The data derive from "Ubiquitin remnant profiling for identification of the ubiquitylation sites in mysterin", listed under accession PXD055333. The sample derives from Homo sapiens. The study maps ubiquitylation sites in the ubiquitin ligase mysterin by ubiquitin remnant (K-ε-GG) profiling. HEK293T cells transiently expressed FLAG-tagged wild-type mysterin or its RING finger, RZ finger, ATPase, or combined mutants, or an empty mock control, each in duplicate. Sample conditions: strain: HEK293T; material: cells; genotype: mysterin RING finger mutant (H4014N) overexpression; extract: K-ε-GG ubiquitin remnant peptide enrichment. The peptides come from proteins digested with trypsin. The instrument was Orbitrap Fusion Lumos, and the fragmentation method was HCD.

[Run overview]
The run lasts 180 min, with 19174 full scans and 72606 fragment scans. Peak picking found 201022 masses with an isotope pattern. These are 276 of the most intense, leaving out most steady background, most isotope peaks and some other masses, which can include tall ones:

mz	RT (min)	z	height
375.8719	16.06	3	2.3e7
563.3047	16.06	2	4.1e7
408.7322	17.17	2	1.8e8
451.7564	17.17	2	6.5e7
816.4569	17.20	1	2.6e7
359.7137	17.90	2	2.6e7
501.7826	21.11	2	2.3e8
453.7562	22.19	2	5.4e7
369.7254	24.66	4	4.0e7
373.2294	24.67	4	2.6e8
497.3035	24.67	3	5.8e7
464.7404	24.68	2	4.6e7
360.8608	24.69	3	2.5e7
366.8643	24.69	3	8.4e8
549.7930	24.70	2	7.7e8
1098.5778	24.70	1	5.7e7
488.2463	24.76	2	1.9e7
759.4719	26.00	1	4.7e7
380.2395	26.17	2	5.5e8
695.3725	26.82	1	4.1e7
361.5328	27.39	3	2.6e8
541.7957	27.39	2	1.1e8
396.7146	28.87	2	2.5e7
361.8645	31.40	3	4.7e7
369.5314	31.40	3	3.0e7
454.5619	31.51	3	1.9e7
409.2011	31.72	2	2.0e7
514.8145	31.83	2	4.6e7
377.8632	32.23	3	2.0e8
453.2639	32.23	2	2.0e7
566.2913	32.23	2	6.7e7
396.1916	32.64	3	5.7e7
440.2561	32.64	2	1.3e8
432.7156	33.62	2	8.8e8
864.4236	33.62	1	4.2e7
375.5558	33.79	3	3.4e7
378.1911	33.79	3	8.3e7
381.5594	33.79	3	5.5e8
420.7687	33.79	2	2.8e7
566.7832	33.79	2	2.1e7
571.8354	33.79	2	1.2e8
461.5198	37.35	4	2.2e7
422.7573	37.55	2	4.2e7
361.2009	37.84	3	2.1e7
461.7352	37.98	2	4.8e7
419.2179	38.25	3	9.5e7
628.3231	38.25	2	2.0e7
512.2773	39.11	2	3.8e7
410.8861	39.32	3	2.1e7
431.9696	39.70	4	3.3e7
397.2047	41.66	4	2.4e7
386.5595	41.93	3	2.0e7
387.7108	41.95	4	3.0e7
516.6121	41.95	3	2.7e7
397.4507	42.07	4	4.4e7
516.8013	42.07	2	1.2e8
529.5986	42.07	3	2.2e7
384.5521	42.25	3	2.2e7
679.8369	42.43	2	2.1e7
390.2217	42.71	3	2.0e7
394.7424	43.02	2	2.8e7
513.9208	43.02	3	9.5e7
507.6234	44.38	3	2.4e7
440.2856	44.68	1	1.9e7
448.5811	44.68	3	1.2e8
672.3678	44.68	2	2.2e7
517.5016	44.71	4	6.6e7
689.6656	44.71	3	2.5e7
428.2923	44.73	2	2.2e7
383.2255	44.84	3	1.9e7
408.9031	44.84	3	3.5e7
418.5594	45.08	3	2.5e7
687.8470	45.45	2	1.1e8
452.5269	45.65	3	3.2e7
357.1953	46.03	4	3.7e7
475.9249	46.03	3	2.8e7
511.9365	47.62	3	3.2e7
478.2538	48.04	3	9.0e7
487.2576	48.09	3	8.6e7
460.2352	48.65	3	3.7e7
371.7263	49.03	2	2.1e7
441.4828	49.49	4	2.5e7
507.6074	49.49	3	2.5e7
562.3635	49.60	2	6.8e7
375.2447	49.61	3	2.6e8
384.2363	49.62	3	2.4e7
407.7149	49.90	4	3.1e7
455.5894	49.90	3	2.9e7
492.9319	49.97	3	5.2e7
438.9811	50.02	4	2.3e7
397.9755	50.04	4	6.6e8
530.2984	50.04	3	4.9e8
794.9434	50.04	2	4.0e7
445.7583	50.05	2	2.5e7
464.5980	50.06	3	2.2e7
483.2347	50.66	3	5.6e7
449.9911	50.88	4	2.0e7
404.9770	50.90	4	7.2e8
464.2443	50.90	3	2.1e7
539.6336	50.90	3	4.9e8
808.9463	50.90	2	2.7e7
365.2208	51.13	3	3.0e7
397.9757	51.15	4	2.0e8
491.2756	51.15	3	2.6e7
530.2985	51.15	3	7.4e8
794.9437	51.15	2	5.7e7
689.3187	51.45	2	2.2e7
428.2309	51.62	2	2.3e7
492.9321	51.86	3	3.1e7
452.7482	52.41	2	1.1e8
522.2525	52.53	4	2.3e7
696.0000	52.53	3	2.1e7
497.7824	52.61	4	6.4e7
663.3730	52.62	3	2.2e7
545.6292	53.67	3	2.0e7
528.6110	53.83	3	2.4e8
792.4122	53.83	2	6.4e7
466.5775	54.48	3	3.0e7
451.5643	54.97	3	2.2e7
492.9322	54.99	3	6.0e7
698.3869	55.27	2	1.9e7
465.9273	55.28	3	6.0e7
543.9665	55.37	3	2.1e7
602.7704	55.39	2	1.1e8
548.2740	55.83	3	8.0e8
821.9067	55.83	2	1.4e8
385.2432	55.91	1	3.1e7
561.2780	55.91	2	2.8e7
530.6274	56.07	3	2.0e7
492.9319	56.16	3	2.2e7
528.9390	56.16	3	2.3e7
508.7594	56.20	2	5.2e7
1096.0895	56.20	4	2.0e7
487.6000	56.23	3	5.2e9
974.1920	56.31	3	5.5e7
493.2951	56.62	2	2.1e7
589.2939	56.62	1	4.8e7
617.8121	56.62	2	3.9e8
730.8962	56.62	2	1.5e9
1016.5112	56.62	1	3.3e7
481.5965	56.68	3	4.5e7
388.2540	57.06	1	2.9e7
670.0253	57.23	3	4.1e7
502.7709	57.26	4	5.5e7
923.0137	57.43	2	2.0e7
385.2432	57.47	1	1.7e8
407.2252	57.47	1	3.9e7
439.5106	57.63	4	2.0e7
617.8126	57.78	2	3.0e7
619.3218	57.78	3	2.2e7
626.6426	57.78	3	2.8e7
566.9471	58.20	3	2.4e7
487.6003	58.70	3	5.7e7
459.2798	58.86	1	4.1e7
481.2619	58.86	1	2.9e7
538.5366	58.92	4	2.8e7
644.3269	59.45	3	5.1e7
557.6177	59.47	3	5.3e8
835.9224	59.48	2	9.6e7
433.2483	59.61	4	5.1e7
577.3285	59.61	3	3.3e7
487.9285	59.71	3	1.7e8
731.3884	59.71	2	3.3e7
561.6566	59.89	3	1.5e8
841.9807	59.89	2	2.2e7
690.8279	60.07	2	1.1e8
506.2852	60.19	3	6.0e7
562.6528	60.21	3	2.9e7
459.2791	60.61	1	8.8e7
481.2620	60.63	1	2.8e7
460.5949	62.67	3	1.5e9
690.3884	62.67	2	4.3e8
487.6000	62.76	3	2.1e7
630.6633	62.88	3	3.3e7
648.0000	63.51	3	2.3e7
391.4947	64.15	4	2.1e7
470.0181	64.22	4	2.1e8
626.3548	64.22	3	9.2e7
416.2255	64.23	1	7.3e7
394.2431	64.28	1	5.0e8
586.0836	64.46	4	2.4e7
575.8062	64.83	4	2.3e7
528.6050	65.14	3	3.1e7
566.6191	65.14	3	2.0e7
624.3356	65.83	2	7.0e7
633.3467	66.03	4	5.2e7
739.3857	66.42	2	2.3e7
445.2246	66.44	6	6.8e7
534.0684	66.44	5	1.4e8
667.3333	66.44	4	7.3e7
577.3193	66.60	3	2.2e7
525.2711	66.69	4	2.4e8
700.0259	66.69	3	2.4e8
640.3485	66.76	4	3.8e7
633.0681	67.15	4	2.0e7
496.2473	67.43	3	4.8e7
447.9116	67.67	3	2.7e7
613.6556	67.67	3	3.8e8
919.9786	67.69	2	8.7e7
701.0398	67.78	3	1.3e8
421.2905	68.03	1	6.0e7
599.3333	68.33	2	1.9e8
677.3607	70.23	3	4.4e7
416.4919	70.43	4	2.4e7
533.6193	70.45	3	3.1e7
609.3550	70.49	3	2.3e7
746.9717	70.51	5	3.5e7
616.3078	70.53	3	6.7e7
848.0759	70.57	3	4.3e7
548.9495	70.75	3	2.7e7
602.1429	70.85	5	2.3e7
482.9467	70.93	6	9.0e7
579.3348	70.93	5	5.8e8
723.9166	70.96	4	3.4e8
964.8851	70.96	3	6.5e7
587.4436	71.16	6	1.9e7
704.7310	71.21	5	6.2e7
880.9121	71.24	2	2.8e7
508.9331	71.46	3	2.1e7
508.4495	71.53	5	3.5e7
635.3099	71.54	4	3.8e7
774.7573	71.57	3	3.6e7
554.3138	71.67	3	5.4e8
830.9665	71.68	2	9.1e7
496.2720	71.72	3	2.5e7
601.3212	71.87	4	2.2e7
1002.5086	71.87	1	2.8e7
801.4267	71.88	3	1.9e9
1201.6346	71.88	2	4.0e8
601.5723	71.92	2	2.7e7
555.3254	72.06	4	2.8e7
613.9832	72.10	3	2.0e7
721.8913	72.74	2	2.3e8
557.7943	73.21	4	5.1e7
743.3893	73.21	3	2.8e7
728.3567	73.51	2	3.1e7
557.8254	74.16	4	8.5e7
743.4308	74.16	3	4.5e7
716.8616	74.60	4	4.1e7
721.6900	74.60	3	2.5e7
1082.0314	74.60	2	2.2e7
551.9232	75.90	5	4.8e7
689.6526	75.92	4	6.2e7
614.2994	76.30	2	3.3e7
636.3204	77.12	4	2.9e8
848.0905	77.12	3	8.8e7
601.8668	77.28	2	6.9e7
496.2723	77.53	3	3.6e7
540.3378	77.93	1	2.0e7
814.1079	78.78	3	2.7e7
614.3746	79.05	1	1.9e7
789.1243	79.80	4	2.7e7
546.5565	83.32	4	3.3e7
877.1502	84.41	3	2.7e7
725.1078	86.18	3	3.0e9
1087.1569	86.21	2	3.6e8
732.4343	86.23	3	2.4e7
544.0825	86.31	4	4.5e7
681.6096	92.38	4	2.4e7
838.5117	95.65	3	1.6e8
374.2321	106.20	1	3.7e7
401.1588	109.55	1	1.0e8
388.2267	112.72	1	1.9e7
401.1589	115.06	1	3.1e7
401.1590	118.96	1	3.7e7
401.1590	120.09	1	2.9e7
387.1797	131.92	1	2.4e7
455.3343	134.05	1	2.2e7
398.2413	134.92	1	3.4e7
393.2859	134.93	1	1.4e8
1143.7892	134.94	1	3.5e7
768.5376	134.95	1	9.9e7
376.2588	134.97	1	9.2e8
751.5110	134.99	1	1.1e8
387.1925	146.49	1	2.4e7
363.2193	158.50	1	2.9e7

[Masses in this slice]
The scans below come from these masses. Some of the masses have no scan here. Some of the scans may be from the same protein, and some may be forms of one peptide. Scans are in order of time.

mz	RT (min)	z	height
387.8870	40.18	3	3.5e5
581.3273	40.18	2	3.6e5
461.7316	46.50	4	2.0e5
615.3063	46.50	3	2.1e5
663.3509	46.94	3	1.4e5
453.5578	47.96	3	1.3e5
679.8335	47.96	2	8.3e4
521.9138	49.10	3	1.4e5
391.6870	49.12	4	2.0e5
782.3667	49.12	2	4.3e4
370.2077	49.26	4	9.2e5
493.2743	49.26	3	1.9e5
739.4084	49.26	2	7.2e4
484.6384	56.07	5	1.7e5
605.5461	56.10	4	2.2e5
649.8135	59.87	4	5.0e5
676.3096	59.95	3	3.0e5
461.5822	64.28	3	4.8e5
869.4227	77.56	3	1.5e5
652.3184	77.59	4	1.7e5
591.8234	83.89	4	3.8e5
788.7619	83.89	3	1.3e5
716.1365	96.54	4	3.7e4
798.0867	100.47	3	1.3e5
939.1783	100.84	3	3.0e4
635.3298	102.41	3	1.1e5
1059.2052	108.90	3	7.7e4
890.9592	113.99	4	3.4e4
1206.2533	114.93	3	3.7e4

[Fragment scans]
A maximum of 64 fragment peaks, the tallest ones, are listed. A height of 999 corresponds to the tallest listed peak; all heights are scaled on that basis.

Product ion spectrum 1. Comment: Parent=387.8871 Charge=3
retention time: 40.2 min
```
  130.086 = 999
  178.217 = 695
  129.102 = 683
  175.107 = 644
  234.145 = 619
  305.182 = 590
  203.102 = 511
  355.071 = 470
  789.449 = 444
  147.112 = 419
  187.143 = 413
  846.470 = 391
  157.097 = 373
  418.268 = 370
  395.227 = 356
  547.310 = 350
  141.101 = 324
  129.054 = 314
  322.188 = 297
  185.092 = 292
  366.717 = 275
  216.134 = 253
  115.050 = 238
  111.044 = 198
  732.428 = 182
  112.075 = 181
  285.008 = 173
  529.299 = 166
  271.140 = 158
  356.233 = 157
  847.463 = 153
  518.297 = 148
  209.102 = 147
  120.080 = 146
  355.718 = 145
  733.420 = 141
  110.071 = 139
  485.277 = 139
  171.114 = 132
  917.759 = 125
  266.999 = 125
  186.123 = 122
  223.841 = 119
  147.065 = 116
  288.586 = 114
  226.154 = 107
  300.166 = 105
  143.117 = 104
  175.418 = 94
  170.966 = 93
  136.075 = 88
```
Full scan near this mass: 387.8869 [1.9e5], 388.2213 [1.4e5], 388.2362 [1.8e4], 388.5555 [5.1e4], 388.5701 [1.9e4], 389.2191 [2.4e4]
Proposed peptides:
  TTLGK[+114.0429]ELASK: confident
From: Adenylate kinase isoenzyme 6 (AK6, Q9Y3D8)
Fragment ions:
```
  130.086 = 999 y1-NH3
  178.217 = 695 none
  129.102 = 683 y1-H2O
  175.107 = 644 a2
  234.145 = 619 y2
  305.182 = 590 y3
  203.102 = 511 b2
  355.071 = 470 none
  789.449 = 444 y6
  147.112 = 419 y1
  187.143 = 413 none
  846.470 = 391 y7
  157.097 = 373 none
  418.268 = 370 y4
  395.227 = 356 y6++
  547.310 = 350 y5
  141.101 = 324 none
  129.054 = 314 none
  322.188 = 297 none
  185.092 = 292 b2-H2O
  366.717 = 275 none
  216.134 = 253 y2-H2O
  115.050 = 238 none
  111.044 = 198 none
  732.428 = 182 none
  112.075 = 181 none
  285.008 = 173 none
  529.299 = 166 y5-H2O
  271.140 = 158 none
  356.233 = 157 none
  847.463 = 153 none
  518.297 = 148 none
  209.102 = 147 none
  120.080 = 146 none
  355.718 = 145 none
  733.420 = 141 none
  110.071 = 139 none
  485.277 = 139 none
  171.114 = 132 LG internal
  917.759 = 125 none
  266.999 = 125 none
  186.123 = 122 none
  223.841 = 119 none
  147.065 = 116 none
  288.586 = 114 none
  226.154 = 107 none
  300.166 = 105 GK[+114.0429] internal
  143.117 = 104 LG-CO internal
  175.418 = 94 none
  170.966 = 93 none
  136.075 = 88 none
```

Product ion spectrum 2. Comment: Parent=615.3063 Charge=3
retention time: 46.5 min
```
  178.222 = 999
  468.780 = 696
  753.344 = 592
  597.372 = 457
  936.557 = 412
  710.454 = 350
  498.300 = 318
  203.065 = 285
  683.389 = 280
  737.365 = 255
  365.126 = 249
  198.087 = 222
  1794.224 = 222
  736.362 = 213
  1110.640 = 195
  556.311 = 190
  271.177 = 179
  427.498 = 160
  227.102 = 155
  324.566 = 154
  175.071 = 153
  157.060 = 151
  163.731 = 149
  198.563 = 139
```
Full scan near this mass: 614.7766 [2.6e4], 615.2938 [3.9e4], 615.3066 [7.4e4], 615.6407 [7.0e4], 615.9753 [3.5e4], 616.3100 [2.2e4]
Proposed peptides:
  SDDSK[+114.0429]SSSPELVTHLK: fairly confident
From: Rho GTPase-activating protein 1 (ARHGAP1, Q07960)
Fragment ions:
```
  178.222 = 999 none
  468.780 = 696 y8++
  753.344 = 592 none
  597.372 = 457 y5
  936.557 = 412 y8
  710.454 = 350 y6
  498.300 = 318 y4
  203.065 = 285 b2
  683.389 = 280 none
  737.365 = 255 none
  365.126 = 249 none
  198.087 = 222 none
  1794.224 = 222 none
  736.362 = 213 none
  1110.640 = 195 none
  556.311 = 190 none
  271.177 = 179 none
  427.498 = 160 none
  227.102 = 155 none
  324.566 = 154 none
  175.071 = 153 a2
  157.060 = 151 none
  163.731 = 149 none
  198.563 = 139 none
```

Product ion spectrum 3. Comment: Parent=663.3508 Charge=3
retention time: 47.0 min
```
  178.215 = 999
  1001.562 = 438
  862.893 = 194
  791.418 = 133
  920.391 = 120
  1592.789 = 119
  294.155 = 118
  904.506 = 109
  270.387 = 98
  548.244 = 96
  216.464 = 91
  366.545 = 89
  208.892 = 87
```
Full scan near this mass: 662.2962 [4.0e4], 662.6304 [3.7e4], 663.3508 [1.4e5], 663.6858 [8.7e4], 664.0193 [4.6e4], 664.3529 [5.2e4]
Proposed peptides:
  HGVPPPC[+57.0215]K[+114.0429]PLASASISQK: tentative
From: Tyrosine-protein phosphatase non-receptor type 23 (PTPN23, Q9H3S7), if the peptide is right
Fragment ions:
```
  178.215 = 999 none
  1001.562 = 438 y10
  862.893 = 194 none
  791.418 = 133 y8
  920.391 = 120 none
  1592.789 = 119 none
  294.155 = 118 b3
  904.506 = 109 y9
  270.387 = 98 none
  548.244 = 96 none
  216.464 = 91 none
  366.545 = 89 none
  208.892 = 87 none
```

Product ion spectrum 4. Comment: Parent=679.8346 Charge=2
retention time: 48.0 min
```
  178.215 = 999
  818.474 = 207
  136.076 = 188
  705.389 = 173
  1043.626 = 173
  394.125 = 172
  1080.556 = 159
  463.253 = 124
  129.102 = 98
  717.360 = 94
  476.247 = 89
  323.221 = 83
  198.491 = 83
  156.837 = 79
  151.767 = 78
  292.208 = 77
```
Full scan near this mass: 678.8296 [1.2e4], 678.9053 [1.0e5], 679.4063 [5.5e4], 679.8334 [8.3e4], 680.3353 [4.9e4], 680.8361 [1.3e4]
Proposed peptides:
  YDDFLK[+114.0429]STQK: confident
From: Rho GTPase-activating protein 1 (ARHGAP1, Q07960)
Fragment ions:
```
  178.215 = 999 none
  818.474 = 207 y6
  136.076 = 188 imm. Y
  705.389 = 173 y5
  1043.626 = 173 none
  394.125 = 172 b3
  1080.556 = 159 none
  463.253 = 124 y4
  129.102 = 98 y1-H2O
  717.360 = 94 none
  476.247 = 89 none
  323.221 = 83 none
  198.491 = 83 none
  156.837 = 79 none
  151.767 = 78 none
  292.208 = 77 none
```

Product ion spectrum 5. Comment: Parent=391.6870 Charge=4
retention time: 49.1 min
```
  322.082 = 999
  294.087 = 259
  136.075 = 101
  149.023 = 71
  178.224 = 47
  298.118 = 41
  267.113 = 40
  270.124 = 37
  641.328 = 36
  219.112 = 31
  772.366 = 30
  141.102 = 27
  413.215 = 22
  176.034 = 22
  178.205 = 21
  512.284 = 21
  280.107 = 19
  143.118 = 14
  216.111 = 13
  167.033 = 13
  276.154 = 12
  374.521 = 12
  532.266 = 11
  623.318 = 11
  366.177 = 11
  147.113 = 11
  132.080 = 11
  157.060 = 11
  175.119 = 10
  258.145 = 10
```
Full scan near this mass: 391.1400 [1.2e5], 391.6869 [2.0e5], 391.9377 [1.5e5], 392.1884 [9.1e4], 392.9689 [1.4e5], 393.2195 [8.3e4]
Proposed peptides:
  EWAK[+114.0429]YMEVHEK: fairly confident
From: Tyrosine-protein phosphatase non-receptor type 23 (PTPN23, Q9H3S7)
Fragment ions:
```
  322.082 = 999 none
  294.087 = 259 none
  136.075 = 101 imm. Y
  149.023 = 71 none
  178.224 = 47 none
  298.118 = 41 b2-H2O
  267.113 = 40 none
  270.124 = 37 none
  641.328 = 36 y5
  219.112 = 31 none
  772.366 = 30 y6
  141.102 = 27 none
  413.215 = 22 y3
  176.034 = 22 none
  178.205 = 21 none
  512.284 = 21 y4
  280.107 = 19 none
  143.118 = 14 none
  216.111 = 13 none
  167.033 = 13 none
  276.154 = 12 y2
  374.521 = 12 none
  532.266 = 11 none
  623.318 = 11 y5-H2O
  366.177 = 11 none
  147.113 = 11 y1
  132.080 = 11 none
  157.060 = 11 none
  175.119 = 10 none
  258.145 = 10 y2-H2O
```

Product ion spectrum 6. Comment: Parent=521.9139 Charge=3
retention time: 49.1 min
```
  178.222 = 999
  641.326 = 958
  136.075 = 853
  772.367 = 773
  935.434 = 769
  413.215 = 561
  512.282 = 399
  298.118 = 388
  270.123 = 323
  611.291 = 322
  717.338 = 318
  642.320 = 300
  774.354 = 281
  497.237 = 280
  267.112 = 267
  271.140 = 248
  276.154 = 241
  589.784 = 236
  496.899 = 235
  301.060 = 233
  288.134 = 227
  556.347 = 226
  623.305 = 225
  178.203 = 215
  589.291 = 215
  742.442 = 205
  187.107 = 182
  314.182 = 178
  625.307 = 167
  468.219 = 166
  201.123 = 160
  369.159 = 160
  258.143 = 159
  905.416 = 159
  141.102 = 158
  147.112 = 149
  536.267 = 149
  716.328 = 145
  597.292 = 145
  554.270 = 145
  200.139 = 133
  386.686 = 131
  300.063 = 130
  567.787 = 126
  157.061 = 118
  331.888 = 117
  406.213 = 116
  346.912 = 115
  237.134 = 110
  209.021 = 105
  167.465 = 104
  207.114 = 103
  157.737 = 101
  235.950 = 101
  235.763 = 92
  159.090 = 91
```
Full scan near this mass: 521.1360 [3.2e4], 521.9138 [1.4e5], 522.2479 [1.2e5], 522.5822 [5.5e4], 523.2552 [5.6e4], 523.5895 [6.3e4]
Same neutral mass as scan 5, in a different charge state and at about the same time. Recurring here: scan 5's y1, y2, y3, y4, y5 and y6.
Proposed peptides:
  EWAK[+114.0429]YMEVHEK: confident
From: Tyrosine-protein phosphatase non-receptor type 23 (PTPN23, Q9H3S7)
Fragment ions:
```
  178.222 = 999 none
  641.326 = 958 y5
  136.075 = 853 imm. Y
  772.367 = 773 y6
  935.434 = 769 y7
  413.215 = 561 y3
  512.282 = 399 y4
  298.118 = 388 b2-H2O
  270.123 = 323 none
  611.291 = 322 b4-H2O
  717.338 = 318 none
  642.320 = 300 none
  774.354 = 281 b5-H2O
  497.237 = 280 none
  267.112 = 267 none
  271.140 = 248 none
  276.154 = 241 y2
  589.784 = 236 none
  496.899 = 235 none
  301.060 = 233 none
  288.134 = 227 a2
  556.347 = 226 none
  623.305 = 225 none
  178.203 = 215 none
  589.291 = 215 y8++
  742.442 = 205 none
  187.107 = 182 none
  314.182 = 178 AK[+114.0429] internal
  625.307 = 167 none
  468.219 = 166 y7++
  201.123 = 160 none
  369.159 = 160 b3-H2O
  258.143 = 159 y2-H2O
  905.416 = 159 none
  141.102 = 158 none
  147.112 = 149 y1
  536.267 = 149 none
  716.328 = 145 none
  597.292 = 145 none
  554.270 = 145 none
  200.139 = 133 none
  386.686 = 131 y6++
  300.063 = 130 none
  567.787 = 126 none
  157.061 = 118 none
  331.888 = 117 none
  406.213 = 116 none
  346.912 = 115 none
  237.134 = 110 VH internal
  209.021 = 105 none
  167.465 = 104 none
  207.114 = 103 y3++
  157.737 = 101 none
  235.950 = 101 none
  235.763 = 92 none
  159.090 = 91 imm. W
```

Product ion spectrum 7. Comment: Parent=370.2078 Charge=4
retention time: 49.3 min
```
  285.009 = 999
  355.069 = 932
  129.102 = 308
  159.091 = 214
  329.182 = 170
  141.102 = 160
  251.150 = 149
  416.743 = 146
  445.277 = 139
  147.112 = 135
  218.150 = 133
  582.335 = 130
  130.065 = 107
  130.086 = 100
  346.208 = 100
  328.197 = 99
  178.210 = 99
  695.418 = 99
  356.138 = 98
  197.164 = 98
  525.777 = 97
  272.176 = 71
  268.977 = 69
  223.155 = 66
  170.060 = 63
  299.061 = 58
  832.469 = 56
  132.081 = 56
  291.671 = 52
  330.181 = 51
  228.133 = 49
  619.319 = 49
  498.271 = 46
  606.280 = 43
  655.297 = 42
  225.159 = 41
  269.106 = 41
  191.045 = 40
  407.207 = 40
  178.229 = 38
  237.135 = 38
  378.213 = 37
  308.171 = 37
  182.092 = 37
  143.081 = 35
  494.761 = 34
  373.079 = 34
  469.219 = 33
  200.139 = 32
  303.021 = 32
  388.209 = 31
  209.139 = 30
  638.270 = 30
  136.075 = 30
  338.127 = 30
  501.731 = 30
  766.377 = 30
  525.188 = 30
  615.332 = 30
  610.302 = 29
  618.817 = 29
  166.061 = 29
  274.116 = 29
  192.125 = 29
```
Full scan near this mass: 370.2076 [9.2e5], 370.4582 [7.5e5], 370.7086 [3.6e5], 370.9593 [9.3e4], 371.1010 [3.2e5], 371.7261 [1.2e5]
Proposed peptides:
  KLWSMHLHVQAK: confident
From: Protein virilizer homolog (VIRMA, Q69YN4)
Fragment ions:
```
  285.009 = 999 none
  355.069 = 932 none
  129.102 = 308 y1-H2O
  159.091 = 214 imm. W
  329.182 = 170 y3-NH3
  141.102 = 160 none
  251.150 = 149 none
  416.743 = 146 y7++
  445.277 = 139 y4
  147.112 = 135 y1
  218.150 = 133 y2
  582.335 = 130 y5
  130.065 = 107 none
  130.086 = 100 y1-NH3
  346.208 = 100 y3
  328.197 = 99 y3-H2O
  178.210 = 99 none
  695.418 = 99 y6
  356.138 = 98 SMH internal
  197.164 = 98 none
  525.777 = 97 y9++
  272.176 = 71 none
  268.977 = 69 none
  223.155 = 66 none
  170.060 = 63 none
  299.061 = 58 none
  832.469 = 56 none
  132.081 = 56 none
  291.671 = 52 y5++
  330.181 = 51 none
  228.133 = 49 none
  619.319 = 49 none
  498.271 = 46 b4-NH3
  606.280 = 43 none
  655.297 = 42 none
  225.159 = 41 b2-NH3
  269.106 = 41 none
  191.045 = 40 none
  407.207 = 40 none
  178.229 = 38 none
  237.135 = 38 none
  378.213 = 37 none
  308.171 = 37 none
  182.092 = 37 none
  143.081 = 35 none
  494.761 = 34 none
  373.079 = 34 none
  469.219 = 33 SMHL internal
  200.139 = 32 y2-H2O
  303.021 = 32 none
  388.209 = 31 HLH internal
  209.139 = 30 none
  638.270 = 30 none
  136.075 = 30 none
  338.127 = 30 SMH-H2O internal
  501.731 = 30 none
  766.377 = 30 b6-NH3
  525.188 = 30 none
  615.332 = 30 none
  610.302 = 29 y10-NH3++
  618.817 = 29 y10++
  166.061 = 29 none
  274.116 = 29 none
  192.125 = 29 none
```

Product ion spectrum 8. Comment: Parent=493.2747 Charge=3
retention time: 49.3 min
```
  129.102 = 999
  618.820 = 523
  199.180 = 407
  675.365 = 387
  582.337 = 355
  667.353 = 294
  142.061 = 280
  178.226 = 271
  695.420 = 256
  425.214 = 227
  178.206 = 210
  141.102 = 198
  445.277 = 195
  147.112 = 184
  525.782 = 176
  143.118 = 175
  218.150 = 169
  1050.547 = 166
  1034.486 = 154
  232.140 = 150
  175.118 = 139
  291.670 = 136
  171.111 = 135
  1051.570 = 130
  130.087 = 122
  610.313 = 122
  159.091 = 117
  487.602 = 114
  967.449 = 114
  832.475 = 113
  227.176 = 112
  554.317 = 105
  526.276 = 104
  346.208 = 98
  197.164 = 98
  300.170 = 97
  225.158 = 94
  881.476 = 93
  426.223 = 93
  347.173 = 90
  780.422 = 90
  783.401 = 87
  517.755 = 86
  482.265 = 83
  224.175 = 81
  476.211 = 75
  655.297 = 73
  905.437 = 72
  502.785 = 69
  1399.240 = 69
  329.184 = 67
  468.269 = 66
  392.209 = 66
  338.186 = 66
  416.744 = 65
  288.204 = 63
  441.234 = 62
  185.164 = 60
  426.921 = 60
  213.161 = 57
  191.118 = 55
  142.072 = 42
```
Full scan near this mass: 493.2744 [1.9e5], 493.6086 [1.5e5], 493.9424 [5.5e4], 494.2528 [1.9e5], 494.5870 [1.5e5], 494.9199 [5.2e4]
Same neutral mass as scan 7, at another charge and at about the same time. The peaks in common include scan 7's y3, y4, y5, y5++, y6, y7++, y9++ and y10++.
Proposed peptides:
  KLWSMHLHVQAK: confident
From: Protein virilizer homolog (VIRMA, Q69YN4)
Fragment ions:
```
  129.102 = 999 y1-H2O
  618.820 = 523 y10++
  199.180 = 407 none
  675.365 = 387 y11++
  582.337 = 355 y5
  667.353 = 294 none
  142.061 = 280 none
  178.226 = 271 none
  695.420 = 256 y6
  425.214 = 227 none
  178.206 = 210 none
  141.102 = 198 none
  445.277 = 195 y4
  147.112 = 184 y1
  525.782 = 176 y9++
  143.118 = 175 none
  218.150 = 169 y2
  1050.547 = 166 y9
  1034.486 = 154 none
  232.140 = 150 none
  175.118 = 139 none
  291.670 = 136 y5++
  171.111 = 135 none
  1051.570 = 130 none
  130.087 = 122 y1-NH3
  610.313 = 122 y10-NH3++
  159.091 = 117 imm. W
  487.602 = 114 prec-NH3+++
  967.449 = 114 none
  832.475 = 113 y7
  227.176 = 112 none
  554.317 = 105 none
  526.276 = 104 none
  346.208 = 98 y3
  197.164 = 98 none
  300.170 = 97 none
  225.158 = 94 b2-NH3
  881.476 = 93 none
  426.223 = 93 none
  347.173 = 90 none
  780.422 = 90 none
  783.401 = 87 b6
  517.755 = 86 none
  482.265 = 83 y8++
  224.175 = 81 b2-H2O
  476.211 = 75 none
  655.297 = 73 none
  905.437 = 72 none
  502.785 = 69 none
  1399.240 = 69 none
  329.184 = 67 y3-NH3
  468.269 = 66 none
  392.209 = 66 b6++
  338.186 = 66 none
  416.744 = 65 y7++
  288.204 = 63 none
  441.234 = 62 none
  185.164 = 60 none
  426.921 = 60 none
  213.161 = 57 none
  191.118 = 55 none
  142.072 = 42 none
```

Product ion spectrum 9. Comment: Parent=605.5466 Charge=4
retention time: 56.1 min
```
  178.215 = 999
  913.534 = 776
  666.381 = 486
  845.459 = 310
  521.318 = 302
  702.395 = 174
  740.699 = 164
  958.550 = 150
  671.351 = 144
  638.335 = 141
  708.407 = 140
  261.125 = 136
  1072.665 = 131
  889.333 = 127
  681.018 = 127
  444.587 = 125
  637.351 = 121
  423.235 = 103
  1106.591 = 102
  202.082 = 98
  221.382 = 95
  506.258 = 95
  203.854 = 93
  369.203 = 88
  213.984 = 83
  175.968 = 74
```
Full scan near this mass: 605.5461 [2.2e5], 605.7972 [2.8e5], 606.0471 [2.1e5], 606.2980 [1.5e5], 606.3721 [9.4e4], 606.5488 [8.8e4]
Proposed peptides:
  SNC[+57.0215]QHDFQAPYLLHGK[+114.0429]YVK: fairly confident
From: MICOS complex subunit MIC10 (MICOS10, Q5TGZ0)
Fragment ions:
```
  178.215 = 999 none
  913.534 = 776 none
  666.381 = 486 y10++
  845.459 = 310 y6
  521.318 = 302 none
  702.395 = 174 none
  740.699 = 164 none
  958.550 = 150 y7
  671.351 = 144 none
  638.335 = 141 none
  708.407 = 140 y5
  261.125 = 136 none
  1072.665 = 131 none
  889.333 = 127 b7
  681.018 = 127 none
  444.587 = 125 y10+++
  637.351 = 121 none
  423.235 = 103 y6++
  1106.591 = 102 none
  202.082 = 98 b2
  221.382 = 95 none
  506.258 = 95 none
  203.854 = 93 none
  369.203 = 88 none
  213.984 = 83 none
  175.968 = 74 none
```

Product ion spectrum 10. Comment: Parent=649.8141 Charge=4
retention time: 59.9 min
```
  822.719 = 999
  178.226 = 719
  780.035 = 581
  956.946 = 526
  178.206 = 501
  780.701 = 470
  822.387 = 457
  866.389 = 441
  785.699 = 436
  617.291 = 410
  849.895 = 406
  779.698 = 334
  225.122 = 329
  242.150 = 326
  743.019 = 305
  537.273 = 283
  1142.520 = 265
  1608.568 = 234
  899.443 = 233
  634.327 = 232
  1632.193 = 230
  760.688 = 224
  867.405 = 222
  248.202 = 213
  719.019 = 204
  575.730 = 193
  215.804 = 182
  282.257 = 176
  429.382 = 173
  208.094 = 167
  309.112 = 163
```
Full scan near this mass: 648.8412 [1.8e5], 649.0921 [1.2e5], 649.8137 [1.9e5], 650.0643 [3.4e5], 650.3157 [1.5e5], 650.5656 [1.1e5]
Proposed peptides:
  IQEAK[+114.0429]DVYKEHFQDDVFNEK: fairly confident
From: Nicotinamide phosphoribosyltransferase (NAMPT, P43490)
Fragment ions:
```
  822.719 = 999 none
  178.226 = 719 none
  780.035 = 581 none
  956.946 = 526 y15++
  178.206 = 501 none
  780.701 = 470 none
  822.387 = 457 none
  866.389 = 441 y7
  785.699 = 436 y18+++
  617.291 = 410 none
  849.895 = 406 y13++
  779.698 = 334 none
  225.122 = 329 b2-NH3
  242.150 = 326 b2
  743.019 = 305 none
  537.273 = 283 y4
  1142.520 = 265 none
  1608.568 = 234 none
  899.443 = 233 y14++
  634.327 = 232 none
  1632.193 = 230 none
  760.688 = 224 none
  867.405 = 222 none
  248.202 = 213 none
  719.019 = 204 y16+++
  575.730 = 193 none
  215.804 = 182 none
  282.257 = 176 none
  429.382 = 173 none
  208.094 = 167 none
  309.112 = 163 none
```

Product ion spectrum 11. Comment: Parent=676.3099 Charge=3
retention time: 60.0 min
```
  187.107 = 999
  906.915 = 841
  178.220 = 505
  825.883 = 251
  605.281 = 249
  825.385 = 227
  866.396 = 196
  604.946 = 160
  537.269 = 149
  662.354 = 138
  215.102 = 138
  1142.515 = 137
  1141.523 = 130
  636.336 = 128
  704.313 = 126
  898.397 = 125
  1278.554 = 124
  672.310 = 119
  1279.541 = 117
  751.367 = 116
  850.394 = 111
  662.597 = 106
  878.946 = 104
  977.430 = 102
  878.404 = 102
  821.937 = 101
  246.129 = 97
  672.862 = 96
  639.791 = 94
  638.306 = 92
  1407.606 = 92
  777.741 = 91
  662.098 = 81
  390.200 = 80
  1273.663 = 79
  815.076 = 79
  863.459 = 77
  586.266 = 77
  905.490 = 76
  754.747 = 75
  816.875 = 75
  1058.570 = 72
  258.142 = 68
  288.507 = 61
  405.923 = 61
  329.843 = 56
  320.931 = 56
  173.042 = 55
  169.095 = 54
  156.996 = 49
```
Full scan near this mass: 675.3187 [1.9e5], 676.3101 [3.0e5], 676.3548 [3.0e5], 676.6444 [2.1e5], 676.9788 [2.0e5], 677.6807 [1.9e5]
Proposed peptides:
  DVYK[+114.0429]EHFQDDVFNEK: confident
From: Nicotinamide phosphoribosyltransferase (NAMPT, P43490)
Fragment ions:
```
  187.107 = 999 a2
  906.915 = 841 y13++
  178.220 = 505 none
  825.883 = 251 y12++ 13C
  605.281 = 249 y13+++ 13C
  825.385 = 227 y12++
  866.396 = 196 y7
  604.946 = 160 y13+++
  537.269 = 149 y4
  662.354 = 138 none
  215.102 = 138 b2
  1142.515 = 137 none
  1141.523 = 130 y9
  636.336 = 128 y5
  704.313 = 126 y11++
  898.397 = 125 y13-NH3++
  1278.554 = 124 y10
  672.310 = 119 YK[+114.0429]EH internal
  1279.541 = 117 none
  751.367 = 116 y6
  850.394 = 111 none
  662.597 = 106 none
  878.946 = 104 none
  977.430 = 102 y8-NH3
  878.404 = 102 none
  821.937 = 101 none
  246.129 = 97 none
  672.862 = 96 none
  639.791 = 94 y10++
  638.306 = 92 none
  1407.606 = 92 y11
  777.741 = 91 none
  662.098 = 81 none
  390.200 = 80 y3
  1273.663 = 79 none
  815.076 = 79 none
  863.459 = 77 none
  586.266 = 77 none
  905.490 = 76 none
  754.747 = 75 none
  816.875 = 75 y12-NH3++
  1058.570 = 72 none
  258.142 = 68 y2-H2O
  288.507 = 61 none
  405.923 = 61 none
  329.843 = 56 none
  320.931 = 56 none
  173.042 = 55 none
  169.095 = 54 none
  156.996 = 49 none
```

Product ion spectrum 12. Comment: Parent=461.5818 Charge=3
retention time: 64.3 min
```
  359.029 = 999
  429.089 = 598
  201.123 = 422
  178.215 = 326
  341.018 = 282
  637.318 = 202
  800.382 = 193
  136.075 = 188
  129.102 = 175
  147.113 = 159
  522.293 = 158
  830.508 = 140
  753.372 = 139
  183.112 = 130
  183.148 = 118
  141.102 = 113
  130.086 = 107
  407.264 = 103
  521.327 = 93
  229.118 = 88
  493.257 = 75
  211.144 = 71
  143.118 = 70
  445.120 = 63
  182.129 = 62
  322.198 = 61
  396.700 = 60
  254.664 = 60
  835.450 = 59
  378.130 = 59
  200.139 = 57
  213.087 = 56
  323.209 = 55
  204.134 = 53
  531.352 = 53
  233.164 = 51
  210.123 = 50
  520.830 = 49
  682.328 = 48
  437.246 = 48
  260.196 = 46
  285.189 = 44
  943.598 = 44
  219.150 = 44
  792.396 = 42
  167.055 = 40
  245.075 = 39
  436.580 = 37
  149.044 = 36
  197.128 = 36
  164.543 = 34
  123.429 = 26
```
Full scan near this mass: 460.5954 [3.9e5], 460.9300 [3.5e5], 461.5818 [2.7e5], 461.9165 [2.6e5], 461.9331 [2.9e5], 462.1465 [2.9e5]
Proposed peptides:
  QVLK[+114.0429]YDDFLK: confident
From: Rho GTPase-activating protein 1 (ARHGAP1, Q07960)
Fragment ions:
```
  359.029 = 999 none
  429.089 = 598 none
  201.123 = 422 none
  178.215 = 326 none
  341.018 = 282 none
  637.318 = 202 y5
  800.382 = 193 y6
  136.075 = 188 imm. Y
  129.102 = 175 y1-H2O
  147.113 = 159 y1
  522.293 = 158 y4
  830.508 = 140 none
  753.372 = 139 none
  183.112 = 130 none
  183.148 = 118 none
  141.102 = 113 none
  130.086 = 107 y1-NH3
  407.264 = 103 y3
  521.327 = 93 none
  229.118 = 88 none
  493.257 = 75 none
  211.144 = 71 none
  143.118 = 70 none
  445.120 = 63 none
  182.129 = 62 none
  322.198 = 61 none
  396.700 = 60 none
  254.664 = 60 none
  835.450 = 59 none
  378.130 = 59 DDF internal
  200.139 = 57 a2
  213.087 = 56 none
  323.209 = 55 b3-H2O
  204.134 = 53 y3++
  531.352 = 53 none
  233.164 = 51 none
  210.123 = 50 b2-H2O
  520.830 = 49 none
  682.328 = 48 none
  437.246 = 48 none
  260.196 = 46 y2
  285.189 = 44 none
  943.598 = 44 none
  219.150 = 44 none
  792.396 = 42 none
  167.055 = 40 none
  245.075 = 39 none
  436.580 = 37 none
  149.044 = 36 none
  197.128 = 36 none
  164.543 = 34 none
  123.429 = 26 none
```

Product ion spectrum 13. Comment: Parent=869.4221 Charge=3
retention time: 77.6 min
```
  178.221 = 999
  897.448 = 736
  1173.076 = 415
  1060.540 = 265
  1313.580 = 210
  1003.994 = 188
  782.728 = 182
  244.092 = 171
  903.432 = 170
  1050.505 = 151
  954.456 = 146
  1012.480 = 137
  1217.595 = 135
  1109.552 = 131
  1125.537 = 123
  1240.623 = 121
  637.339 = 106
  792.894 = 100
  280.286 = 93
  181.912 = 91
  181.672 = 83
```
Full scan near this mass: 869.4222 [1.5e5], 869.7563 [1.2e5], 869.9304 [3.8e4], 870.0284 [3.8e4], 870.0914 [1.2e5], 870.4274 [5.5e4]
Proposed peptides:
  SSSPELVTHLK[+114.0429]WDDPYYDIAR: fairly confident
From: Rho GTPase-activating protein 1 (ARHGAP1, Q07960)
Fragment ions:
```
  178.221 = 999 none
  897.448 = 736 y7
  1173.076 = 415 y18++
  1060.540 = 265 none
  1313.580 = 210 y10
  1003.994 = 188 none
  782.728 = 182 none
  244.092 = 171 b3-H2O
  903.432 = 170 y13++
  1050.505 = 151 none
  954.456 = 146 none
  1012.480 = 137 y8
  1217.595 = 135 none
  1109.552 = 131 none
  1125.537 = 123 none
  1240.623 = 121 none
  637.339 = 106 y5
  792.894 = 100 none
  280.286 = 93 none
  181.912 = 91 none
  181.672 = 83 none
```

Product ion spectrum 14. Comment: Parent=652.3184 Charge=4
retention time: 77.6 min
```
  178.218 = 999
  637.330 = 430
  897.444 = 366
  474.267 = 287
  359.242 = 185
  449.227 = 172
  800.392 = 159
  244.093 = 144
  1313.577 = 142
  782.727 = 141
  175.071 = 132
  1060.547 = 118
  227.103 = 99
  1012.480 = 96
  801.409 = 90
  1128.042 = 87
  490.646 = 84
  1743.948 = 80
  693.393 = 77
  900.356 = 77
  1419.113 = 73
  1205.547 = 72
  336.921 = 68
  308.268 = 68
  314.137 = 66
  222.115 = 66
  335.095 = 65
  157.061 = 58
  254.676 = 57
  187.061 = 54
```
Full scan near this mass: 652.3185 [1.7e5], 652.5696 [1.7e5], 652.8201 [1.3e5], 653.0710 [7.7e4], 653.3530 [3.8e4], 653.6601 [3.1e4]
Same neutral mass as scan 13, at another charge and at about the same time. Shared peaks include scan 13's y5, y7, y8 and y10.
Proposed peptides:
  SSSPELVTHLK[+114.0429]WDDPYYDIAR: fairly confident
From: Rho GTPase-activating protein 1 (ARHGAP1, Q07960)
Fragment ions:
```
  178.218 = 999 none
  637.330 = 430 y5
  897.444 = 366 y7
  474.267 = 287 y4
  359.242 = 185 y3
  449.227 = 172 y7++
  800.392 = 159 y6
  244.093 = 144 b3-H2O
  1313.577 = 142 y10
  782.727 = 141 none
  175.071 = 132 b2
  1060.547 = 118 none
  227.103 = 99 PE internal
  1012.480 = 96 y8
  801.409 = 90 none
  1128.042 = 87 none
  490.646 = 84 none
  1743.948 = 80 none
  693.393 = 77 none
  900.356 = 77 none
  1419.113 = 73 none
  1205.547 = 72 none
  336.921 = 68 none
  308.268 = 68 none
  314.137 = 66 SPE internal
  222.115 = 66 none
  335.095 = 65 none
  157.061 = 58 b2-H2O
  254.676 = 57 none
  187.061 = 54 none
```

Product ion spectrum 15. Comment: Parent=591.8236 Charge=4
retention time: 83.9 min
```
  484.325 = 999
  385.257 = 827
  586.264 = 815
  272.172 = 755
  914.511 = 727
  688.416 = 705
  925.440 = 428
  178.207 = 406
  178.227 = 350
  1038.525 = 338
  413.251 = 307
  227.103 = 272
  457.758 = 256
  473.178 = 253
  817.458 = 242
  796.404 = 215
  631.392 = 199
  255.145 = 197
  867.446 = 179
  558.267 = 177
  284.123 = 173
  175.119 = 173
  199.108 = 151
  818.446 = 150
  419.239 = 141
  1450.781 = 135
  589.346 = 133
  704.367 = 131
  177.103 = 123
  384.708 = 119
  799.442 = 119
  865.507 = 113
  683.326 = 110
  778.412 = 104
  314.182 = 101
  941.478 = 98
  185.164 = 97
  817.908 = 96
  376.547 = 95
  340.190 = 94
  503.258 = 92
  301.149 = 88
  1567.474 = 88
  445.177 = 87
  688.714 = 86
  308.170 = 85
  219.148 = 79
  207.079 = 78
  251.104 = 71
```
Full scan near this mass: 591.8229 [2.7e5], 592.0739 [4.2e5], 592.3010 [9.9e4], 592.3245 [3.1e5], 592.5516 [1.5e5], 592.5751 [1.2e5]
Proposed peptides:
  YDGHLPIEIK[+114.0429]AVPEGFVIPR: confident
From: Nicotinamide phosphoribosyltransferase (NAMPT, P43490)
Fragment ions:
```
  484.325 = 999 y4
  385.257 = 827 y3
  586.264 = 815 b5
  272.172 = 755 y2
  914.511 = 727 y8
  688.416 = 705 y6
  925.440 = 428 b8
  178.207 = 406 none
  178.227 = 350 none
  1038.525 = 338 b9
  413.251 = 307 K[+114.0429]AV internal
  227.103 = 272 PE internal
  457.758 = 256 y8++
  473.178 = 253 b4
  817.458 = 242 y7
  796.404 = 215 b7
  631.392 = 199 y5
  255.145 = 197 y2-NH3
  867.446 = 179 b15++
  558.267 = 177 a5
  284.123 = 173 PEG internal
  175.119 = 173 y1
  199.108 = 151 PE-CO internal
  818.446 = 150 none
  419.239 = 141 none
  1450.781 = 135 b12
  589.346 = 133 none
  704.367 = 131 none
  177.103 = 123 none
  384.708 = 119 none
  799.442 = 119 y7-H2O
  865.507 = 113 none
  683.326 = 110 b6
  778.412 = 104 none
  314.182 = 101 K[+114.0429]A internal
  941.478 = 98 none
  185.164 = 97 none
  817.908 = 96 none
  376.547 = 95 none
  340.190 = 94 PIE internal
  503.258 = 92 none
  301.149 = 88 none
  1567.474 = 88 none
  445.177 = 87 none
  688.714 = 86 none
  308.170 = 85 GHL internal
  219.148 = 79 none
  207.079 = 78 none
  251.104 = 71 a2
```

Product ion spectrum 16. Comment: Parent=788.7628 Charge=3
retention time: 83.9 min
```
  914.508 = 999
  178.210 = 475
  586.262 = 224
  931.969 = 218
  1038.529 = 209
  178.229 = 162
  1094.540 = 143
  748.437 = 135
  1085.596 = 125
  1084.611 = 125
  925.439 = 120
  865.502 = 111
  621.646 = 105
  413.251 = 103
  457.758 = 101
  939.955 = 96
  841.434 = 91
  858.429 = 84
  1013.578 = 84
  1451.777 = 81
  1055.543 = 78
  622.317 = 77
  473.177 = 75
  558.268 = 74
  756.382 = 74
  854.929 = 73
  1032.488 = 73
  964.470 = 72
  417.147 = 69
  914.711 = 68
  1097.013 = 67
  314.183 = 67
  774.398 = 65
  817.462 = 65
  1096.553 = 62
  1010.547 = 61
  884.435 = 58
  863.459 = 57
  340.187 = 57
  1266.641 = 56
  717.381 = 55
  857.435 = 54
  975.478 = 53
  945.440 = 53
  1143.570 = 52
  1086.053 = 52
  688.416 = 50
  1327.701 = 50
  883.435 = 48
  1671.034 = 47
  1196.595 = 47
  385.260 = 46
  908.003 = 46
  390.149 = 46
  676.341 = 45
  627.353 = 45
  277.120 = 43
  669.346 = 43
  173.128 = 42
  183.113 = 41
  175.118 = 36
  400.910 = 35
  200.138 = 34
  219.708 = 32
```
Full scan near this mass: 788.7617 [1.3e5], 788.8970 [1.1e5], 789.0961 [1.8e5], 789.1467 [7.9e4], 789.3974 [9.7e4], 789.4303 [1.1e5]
Same neutral mass as scan 15, in a different charge state and at about the same time. Shared peaks include scan 15's b8, b9, y1, y3, y6, y7, y8 and y8++.
Proposed peptides:
  YDGHLPIEIK[+114.0429]AVPEGFVIPR: confident
From: Nicotinamide phosphoribosyltransferase (NAMPT, P43490)
Fragment ions:
```
  914.508 = 999 y8
  178.210 = 475 none
  586.262 = 224 b5
  931.969 = 218 b16-H2O++
  1038.529 = 209 b9
  178.229 = 162 none
  1094.540 = 143 none
  748.437 = 135 none
  1085.596 = 125 none
  1084.611 = 125 y10
  925.439 = 120 b8
  865.502 = 111 none
  621.646 = 105 none
  413.251 = 103 K[+114.0429]AV internal
  457.758 = 101 y8++
  939.955 = 96 none
  841.434 = 91 none
  858.429 = 84 b15-H2O++
  1013.578 = 84 y9
  1451.777 = 81 none
  1055.543 = 78 none
  622.317 = 77 none
  473.177 = 75 b4
  558.268 = 74 a5
  756.382 = 74 none
  854.929 = 73 none
  1032.488 = 73 none
  964.470 = 72 none
  417.147 = 69 none
  914.711 = 68 none
  1097.013 = 67 none
  314.183 = 67 K[+114.0429]A internal
  774.398 = 65 none
  817.462 = 65 y7
  1096.553 = 62 none
  1010.547 = 61 none
  884.435 = 58 none
  863.459 = 57 none
  340.187 = 57 PIE internal
  1266.641 = 56 none
  717.381 = 55 b12-NH3++
  857.435 = 54 none
  975.478 = 53 none
  945.440 = 53 none
  1143.570 = 52 none
  1086.053 = 52 none
  688.416 = 50 y6
  1327.701 = 50 none
  883.435 = 48 none
  1671.034 = 47 none
  1196.595 = 47 none
  385.260 = 46 y3
  908.003 = 46 none
  390.149 = 46 none
  676.341 = 45 none
  627.353 = 45 none
  277.120 = 43 none
  669.346 = 43 none
  173.128 = 42 none
  183.113 = 41 none
  175.118 = 36 y1
  400.910 = 35 none
  200.138 = 34 none
  219.708 = 32 none
```

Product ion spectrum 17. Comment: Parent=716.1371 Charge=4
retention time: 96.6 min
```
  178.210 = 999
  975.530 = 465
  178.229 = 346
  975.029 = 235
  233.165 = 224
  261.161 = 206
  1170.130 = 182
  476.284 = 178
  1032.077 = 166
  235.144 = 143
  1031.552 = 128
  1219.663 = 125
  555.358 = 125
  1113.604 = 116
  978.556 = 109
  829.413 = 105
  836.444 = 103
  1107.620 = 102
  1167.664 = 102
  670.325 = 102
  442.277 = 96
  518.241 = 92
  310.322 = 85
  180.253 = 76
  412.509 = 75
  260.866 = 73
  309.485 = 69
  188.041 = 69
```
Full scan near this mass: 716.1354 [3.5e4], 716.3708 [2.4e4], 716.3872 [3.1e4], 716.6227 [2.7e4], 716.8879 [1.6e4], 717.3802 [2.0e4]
Proposed peptides:
  IFYVNYLSELSEHVK[+114.0429]LEQLGIPR: fairly confident
From: Rho GTPase-activating protein 1 (ARHGAP1, Q07960)
Fragment ions:
```
  178.210 = 999 none
  975.530 = 465 y16++ 13C
  178.229 = 346 none
  975.029 = 235 y16++
  233.165 = 224 a2
  261.161 = 206 b2
  1170.130 = 182 y19++
  476.284 = 178 none
  1032.077 = 166 none
  235.144 = 143 none
  1031.552 = 128 y17++
  1219.663 = 125 y20++
  555.358 = 125 y5
  1113.604 = 116 none
  978.556 = 109 none
  829.413 = 105 none
  836.444 = 103 none
  1107.620 = 102 none
  1167.664 = 102 y9
  670.325 = 102 none
  442.277 = 96 y4
  518.241 = 92 none
  310.322 = 85 none
  180.253 = 76 none
  412.509 = 75 none
  260.866 = 73 none
  309.485 = 69 none
  188.041 = 69 none
```

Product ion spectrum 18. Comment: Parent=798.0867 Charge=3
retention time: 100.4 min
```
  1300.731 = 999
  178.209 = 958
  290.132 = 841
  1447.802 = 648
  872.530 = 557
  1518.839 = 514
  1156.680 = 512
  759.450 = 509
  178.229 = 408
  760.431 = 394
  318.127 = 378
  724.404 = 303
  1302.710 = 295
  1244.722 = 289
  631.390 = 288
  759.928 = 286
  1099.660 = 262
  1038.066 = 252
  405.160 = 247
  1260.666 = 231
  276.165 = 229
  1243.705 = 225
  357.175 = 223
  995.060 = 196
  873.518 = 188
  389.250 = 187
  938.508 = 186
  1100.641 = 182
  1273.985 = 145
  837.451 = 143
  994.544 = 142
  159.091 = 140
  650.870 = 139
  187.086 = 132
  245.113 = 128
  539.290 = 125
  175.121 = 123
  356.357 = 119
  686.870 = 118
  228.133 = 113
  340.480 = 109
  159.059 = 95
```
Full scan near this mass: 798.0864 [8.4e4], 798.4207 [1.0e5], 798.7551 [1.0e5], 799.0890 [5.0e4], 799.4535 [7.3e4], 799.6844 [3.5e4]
Proposed peptides:
  MWSIENIAFGSGGGLLQK[+114.0429]LTR: confident
From: Nicotinamide phosphoribosyltransferase (NAMPT, P43490)
Fragment ions:
```
  1300.731 = 999 y12
  178.209 = 958 none
  290.132 = 841 a2
  1447.802 = 648 y13
  872.530 = 557 y6
  1518.839 = 514 y14
  1156.680 = 512 y10
  759.450 = 509 y5
  178.229 = 408 none
  760.431 = 394 y14++ 13C
  318.127 = 378 b2
  724.404 = 303 y13++
  1302.710 = 295 none
  1244.722 = 289 none
  631.390 = 288 y4
  759.928 = 286 y14++
  1099.660 = 262 y9
  1038.066 = 252 y19++
  405.160 = 247 b3
  1260.666 = 231 none
  276.165 = 229 y2
  1243.705 = 225 y11
  357.175 = 223 IEN internal
  995.060 = 196 none
  873.518 = 188 none
  389.250 = 187 y3
  938.508 = 186 none
  1100.641 = 182 none
  1273.985 = 145 none
  837.451 = 143 none
  994.544 = 142 y18++
  159.091 = 140 imm. W
  650.870 = 139 y12++
  187.086 = 132 none
  245.113 = 128 none
  539.290 = 125 none
  175.121 = 123 y1
  356.357 = 119 none
  686.870 = 118 none
  228.133 = 113 NI internal
  340.480 = 109 none
  159.059 = 95 none
```

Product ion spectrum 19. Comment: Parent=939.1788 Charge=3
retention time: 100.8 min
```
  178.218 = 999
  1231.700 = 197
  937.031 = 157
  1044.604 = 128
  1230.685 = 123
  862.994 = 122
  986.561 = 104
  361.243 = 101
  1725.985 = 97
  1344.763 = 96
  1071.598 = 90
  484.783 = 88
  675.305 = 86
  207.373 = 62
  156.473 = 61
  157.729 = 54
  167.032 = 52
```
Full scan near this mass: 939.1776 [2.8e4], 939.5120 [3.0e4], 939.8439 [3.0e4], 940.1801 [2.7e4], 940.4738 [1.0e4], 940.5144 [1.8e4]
Proposed peptides:
  MTNTNLAVVFGPNLLWAK[+114.0429]DAAITLK: tentative
From: Rho GTPase-activating protein 1 (ARHGAP1, Q07960), if the peptide is right
Fragment ions:
```
  178.218 = 999 none
  1231.700 = 197 none
  937.031 = 157 none
  1044.604 = 128 y9
  1230.685 = 123 y10
  862.994 = 122 y15++
  986.561 = 104 none
  361.243 = 101 y3
  1725.985 = 97 none
  1344.763 = 96 none
  1071.598 = 90 none
  484.783 = 88 none
  675.305 = 86 b6
  207.373 = 62 none
  156.473 = 61 none
  157.729 = 54 none
  167.032 = 52 none
```

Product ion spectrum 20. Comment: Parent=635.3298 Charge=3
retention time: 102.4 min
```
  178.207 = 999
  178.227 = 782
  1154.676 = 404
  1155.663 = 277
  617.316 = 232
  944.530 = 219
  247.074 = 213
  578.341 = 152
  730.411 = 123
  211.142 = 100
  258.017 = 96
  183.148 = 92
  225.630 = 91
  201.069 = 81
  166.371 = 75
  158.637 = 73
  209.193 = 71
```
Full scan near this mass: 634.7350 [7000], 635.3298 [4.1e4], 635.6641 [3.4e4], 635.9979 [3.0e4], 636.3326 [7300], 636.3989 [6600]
Proposed peptides:
  MDADGFLPITLIASFHR: fairly confident
From: La-related protein 1 (LARP1, Q6PKG0)
Fragment ions:
```
  178.207 = 999 none
  178.227 = 782 none
  1154.676 = 404 y10
  1155.663 = 277 none
  617.316 = 232 y5
  944.530 = 219 y8
  247.074 = 213 b2
  578.341 = 152 none
  730.411 = 123 y6
  211.142 = 100 none
  258.017 = 96 none
  183.148 = 92 none
  225.630 = 91 none
  201.069 = 81 none
  166.371 = 75 none
  158.637 = 73 none
  209.193 = 71 none
```

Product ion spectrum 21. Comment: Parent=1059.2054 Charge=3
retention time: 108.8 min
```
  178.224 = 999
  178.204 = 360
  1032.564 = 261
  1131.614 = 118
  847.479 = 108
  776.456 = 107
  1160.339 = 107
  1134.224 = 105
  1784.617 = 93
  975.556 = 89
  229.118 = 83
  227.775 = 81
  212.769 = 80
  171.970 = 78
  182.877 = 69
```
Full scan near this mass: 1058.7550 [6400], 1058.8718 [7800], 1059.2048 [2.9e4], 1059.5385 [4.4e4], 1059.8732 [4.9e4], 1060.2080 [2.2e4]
Proposed peptides:
  DLLEEDELLEQK[+114.0429]FQEAVGQAGAISITSK: tentative
From: Tyrosine-protein phosphatase non-receptor type 23 (PTPN23, Q9H3S7), if the peptide is right
Fragment ions:
```
  178.224 = 999 none
  178.204 = 360 none
  1032.564 = 261 y11
  1131.614 = 118 none
  847.479 = 108 y9
  776.456 = 107 y8
  1160.339 = 107 none
  1134.224 = 105 none
  1784.617 = 93 none
  975.556 = 89 y10
  229.118 = 83 b2
  227.775 = 81 none
  212.769 = 80 none
  171.970 = 78 none
  182.877 = 69 none
```

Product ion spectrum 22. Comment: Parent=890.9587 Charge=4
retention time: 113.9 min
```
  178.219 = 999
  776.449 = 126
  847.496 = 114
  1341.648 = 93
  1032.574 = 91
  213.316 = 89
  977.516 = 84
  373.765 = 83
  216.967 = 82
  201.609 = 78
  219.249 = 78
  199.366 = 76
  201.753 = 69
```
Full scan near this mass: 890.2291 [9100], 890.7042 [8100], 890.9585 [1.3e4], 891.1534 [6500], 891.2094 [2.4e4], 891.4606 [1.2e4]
Proposed peptides:
  DIRDLLEEDELLEQK[+114.0429]FQEAVGQAGAISITSK with an M+1 precursor: tentative
From: Tyrosine-protein phosphatase non-receptor type 23 (PTPN23, Q9H3S7), if the peptide is right
Fragment ions:
```
  178.219 = 999 none
  776.449 = 126 y8
  847.496 = 114 y9
  1341.648 = 93 b11
  1032.574 = 91 y11
  213.316 = 89 none
  977.516 = 84 none
  373.765 = 83 none
  216.967 = 82 none
  201.609 = 78 none
  219.249 = 78 none
  199.366 = 76 none
  201.753 = 69 none
```

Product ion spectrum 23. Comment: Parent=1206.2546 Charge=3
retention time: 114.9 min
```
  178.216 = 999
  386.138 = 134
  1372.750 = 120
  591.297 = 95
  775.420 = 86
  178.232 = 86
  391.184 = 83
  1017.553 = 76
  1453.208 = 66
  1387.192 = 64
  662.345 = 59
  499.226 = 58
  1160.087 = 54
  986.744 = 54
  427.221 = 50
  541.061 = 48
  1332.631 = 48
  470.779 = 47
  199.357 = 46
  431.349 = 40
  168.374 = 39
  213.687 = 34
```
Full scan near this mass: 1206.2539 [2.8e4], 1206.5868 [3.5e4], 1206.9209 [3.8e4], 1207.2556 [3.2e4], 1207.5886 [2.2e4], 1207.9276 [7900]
Proposed peptides:
  [+42.0106]-MDPLSELQDDLTLDDTSEALNQLK[+114.0429]LASIDEK: fairly confident
From: Rho GTPase-activating protein 1 (ARHGAP1, Q07960)
Fragment ions:
```
  178.216 = 999 none
  386.138 = 134 b3
  1372.750 = 120 y11
  591.297 = 95 y5
  775.420 = 86 y7
  178.232 = 86 none
  391.184 = 83 y3
  1017.553 = 76 y8
  1453.208 = 66 none
  1387.192 = 64 none
  662.345 = 59 y6
  499.226 = 58 b4
  1160.087 = 54 none
  986.744 = 54 none
  427.221 = 50 PLSE internal
  541.061 = 48 none
  1332.631 = 48 none
  470.779 = 47 none
  199.357 = 46 none
  431.349 = 40 none
  168.374 = 39 none
  213.687 = 34 none
```

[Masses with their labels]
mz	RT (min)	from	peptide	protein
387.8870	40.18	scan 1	TTLGK[+114.0429]ELASK	AK6
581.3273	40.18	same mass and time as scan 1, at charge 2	TTLGK[+114.0429]ELASK	AK6
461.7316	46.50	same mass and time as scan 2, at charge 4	SDDSK[+114.0429]SSSPELVTHLK	ARHGAP1
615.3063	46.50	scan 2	SDDSK[+114.0429]SSSPELVTHLK	ARHGAP1
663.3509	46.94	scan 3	HGVPPPC[+57.0215]K[+114.0429]PLASASISQK (uncertain)	PTPN23, if the peptide is right
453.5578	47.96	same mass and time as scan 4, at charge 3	YDDFLK[+114.0429]STQK	ARHGAP1
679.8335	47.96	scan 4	YDDFLK[+114.0429]STQK	ARHGAP1
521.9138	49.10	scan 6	EWAK[+114.0429]YMEVHEK	PTPN23
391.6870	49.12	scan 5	EWAK[+114.0429]YMEVHEK	PTPN23
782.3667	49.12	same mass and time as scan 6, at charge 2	EWAK[+114.0429]YMEVHEK	PTPN23
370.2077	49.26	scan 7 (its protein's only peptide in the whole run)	KLWSMHLHVQAK	VIRMA (rests on one peptide)
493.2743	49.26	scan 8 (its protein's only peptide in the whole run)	KLWSMHLHVQAK	VIRMA (rests on one peptide)
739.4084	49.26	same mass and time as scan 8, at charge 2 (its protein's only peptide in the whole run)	KLWSMHLHVQAK	VIRMA (rests on one peptide)
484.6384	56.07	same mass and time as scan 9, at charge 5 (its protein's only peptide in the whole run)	SNC[+57.0215]QHDFQAPYLLHGK[+114.0429]YVK	MICOS10 (rests on one peptide)
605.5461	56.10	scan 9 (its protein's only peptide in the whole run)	SNC[+57.0215]QHDFQAPYLLHGK[+114.0429]YVK	MICOS10 (rests on one peptide)
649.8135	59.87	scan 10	IQEAK[+114.0429]DVYKEHFQDDVFNEK	NAMPT
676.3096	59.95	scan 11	DVYK[+114.0429]EHFQDDVFNEK	NAMPT
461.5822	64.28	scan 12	QVLK[+114.0429]YDDFLK	ARHGAP1
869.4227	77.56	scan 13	SSSPELVTHLK[+114.0429]WDDPYYDIAR	ARHGAP1
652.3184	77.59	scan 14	SSSPELVTHLK[+114.0429]WDDPYYDIAR	ARHGAP1
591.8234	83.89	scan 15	YDGHLPIEIK[+114.0429]AVPEGFVIPR	NAMPT
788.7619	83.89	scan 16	YDGHLPIEIK[+114.0429]AVPEGFVIPR	NAMPT
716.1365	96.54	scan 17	IFYVNYLSELSEHVK[+114.0429]LEQLGIPR	ARHGAP1
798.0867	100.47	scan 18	MWSIENIAFGSGGGLLQK[+114.0429]LTR	NAMPT
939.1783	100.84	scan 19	MTNTNLAVVFGPNLLWAK[+114.0429]DAAITLK (uncertain)	ARHGAP1, if the peptide is right
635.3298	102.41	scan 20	MDADGFLPITLIASFHR	LARP1
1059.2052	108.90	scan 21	DLLEEDELLEQK[+114.0429]FQEAVGQAGAISITSK (uncertain)	PTPN23, if the peptide is right
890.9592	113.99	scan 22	DIRDLLEEDELLEQK[+114.0429]FQEAVGQAGAISITSK with an M+1 precursor (uncertain)	PTPN23, if the peptide is right
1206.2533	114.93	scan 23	[+42.0106]-MDPLSELQDDLTLDDTSEALNQLK[+114.0429]LASIDEK	ARHGAP1

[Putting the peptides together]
- Scans 2, 4, 12, 13, 14, 17 and 23: 6 peptides of Rho GTPase-activating protein 1 (ARHGAP1, Q07960). These scans cover residues 1-31, 44-69 and 186-222 of its 439 residues. Scan 19 may belong here too.
- Scans 10, 11, 15, 16 and 18: 4 peptides of Nicotinamide phosphoribosyltransferase (NAMPT, P43490). These scans cover residues 80-99, 108-127 and 372-392 of its 491 residues.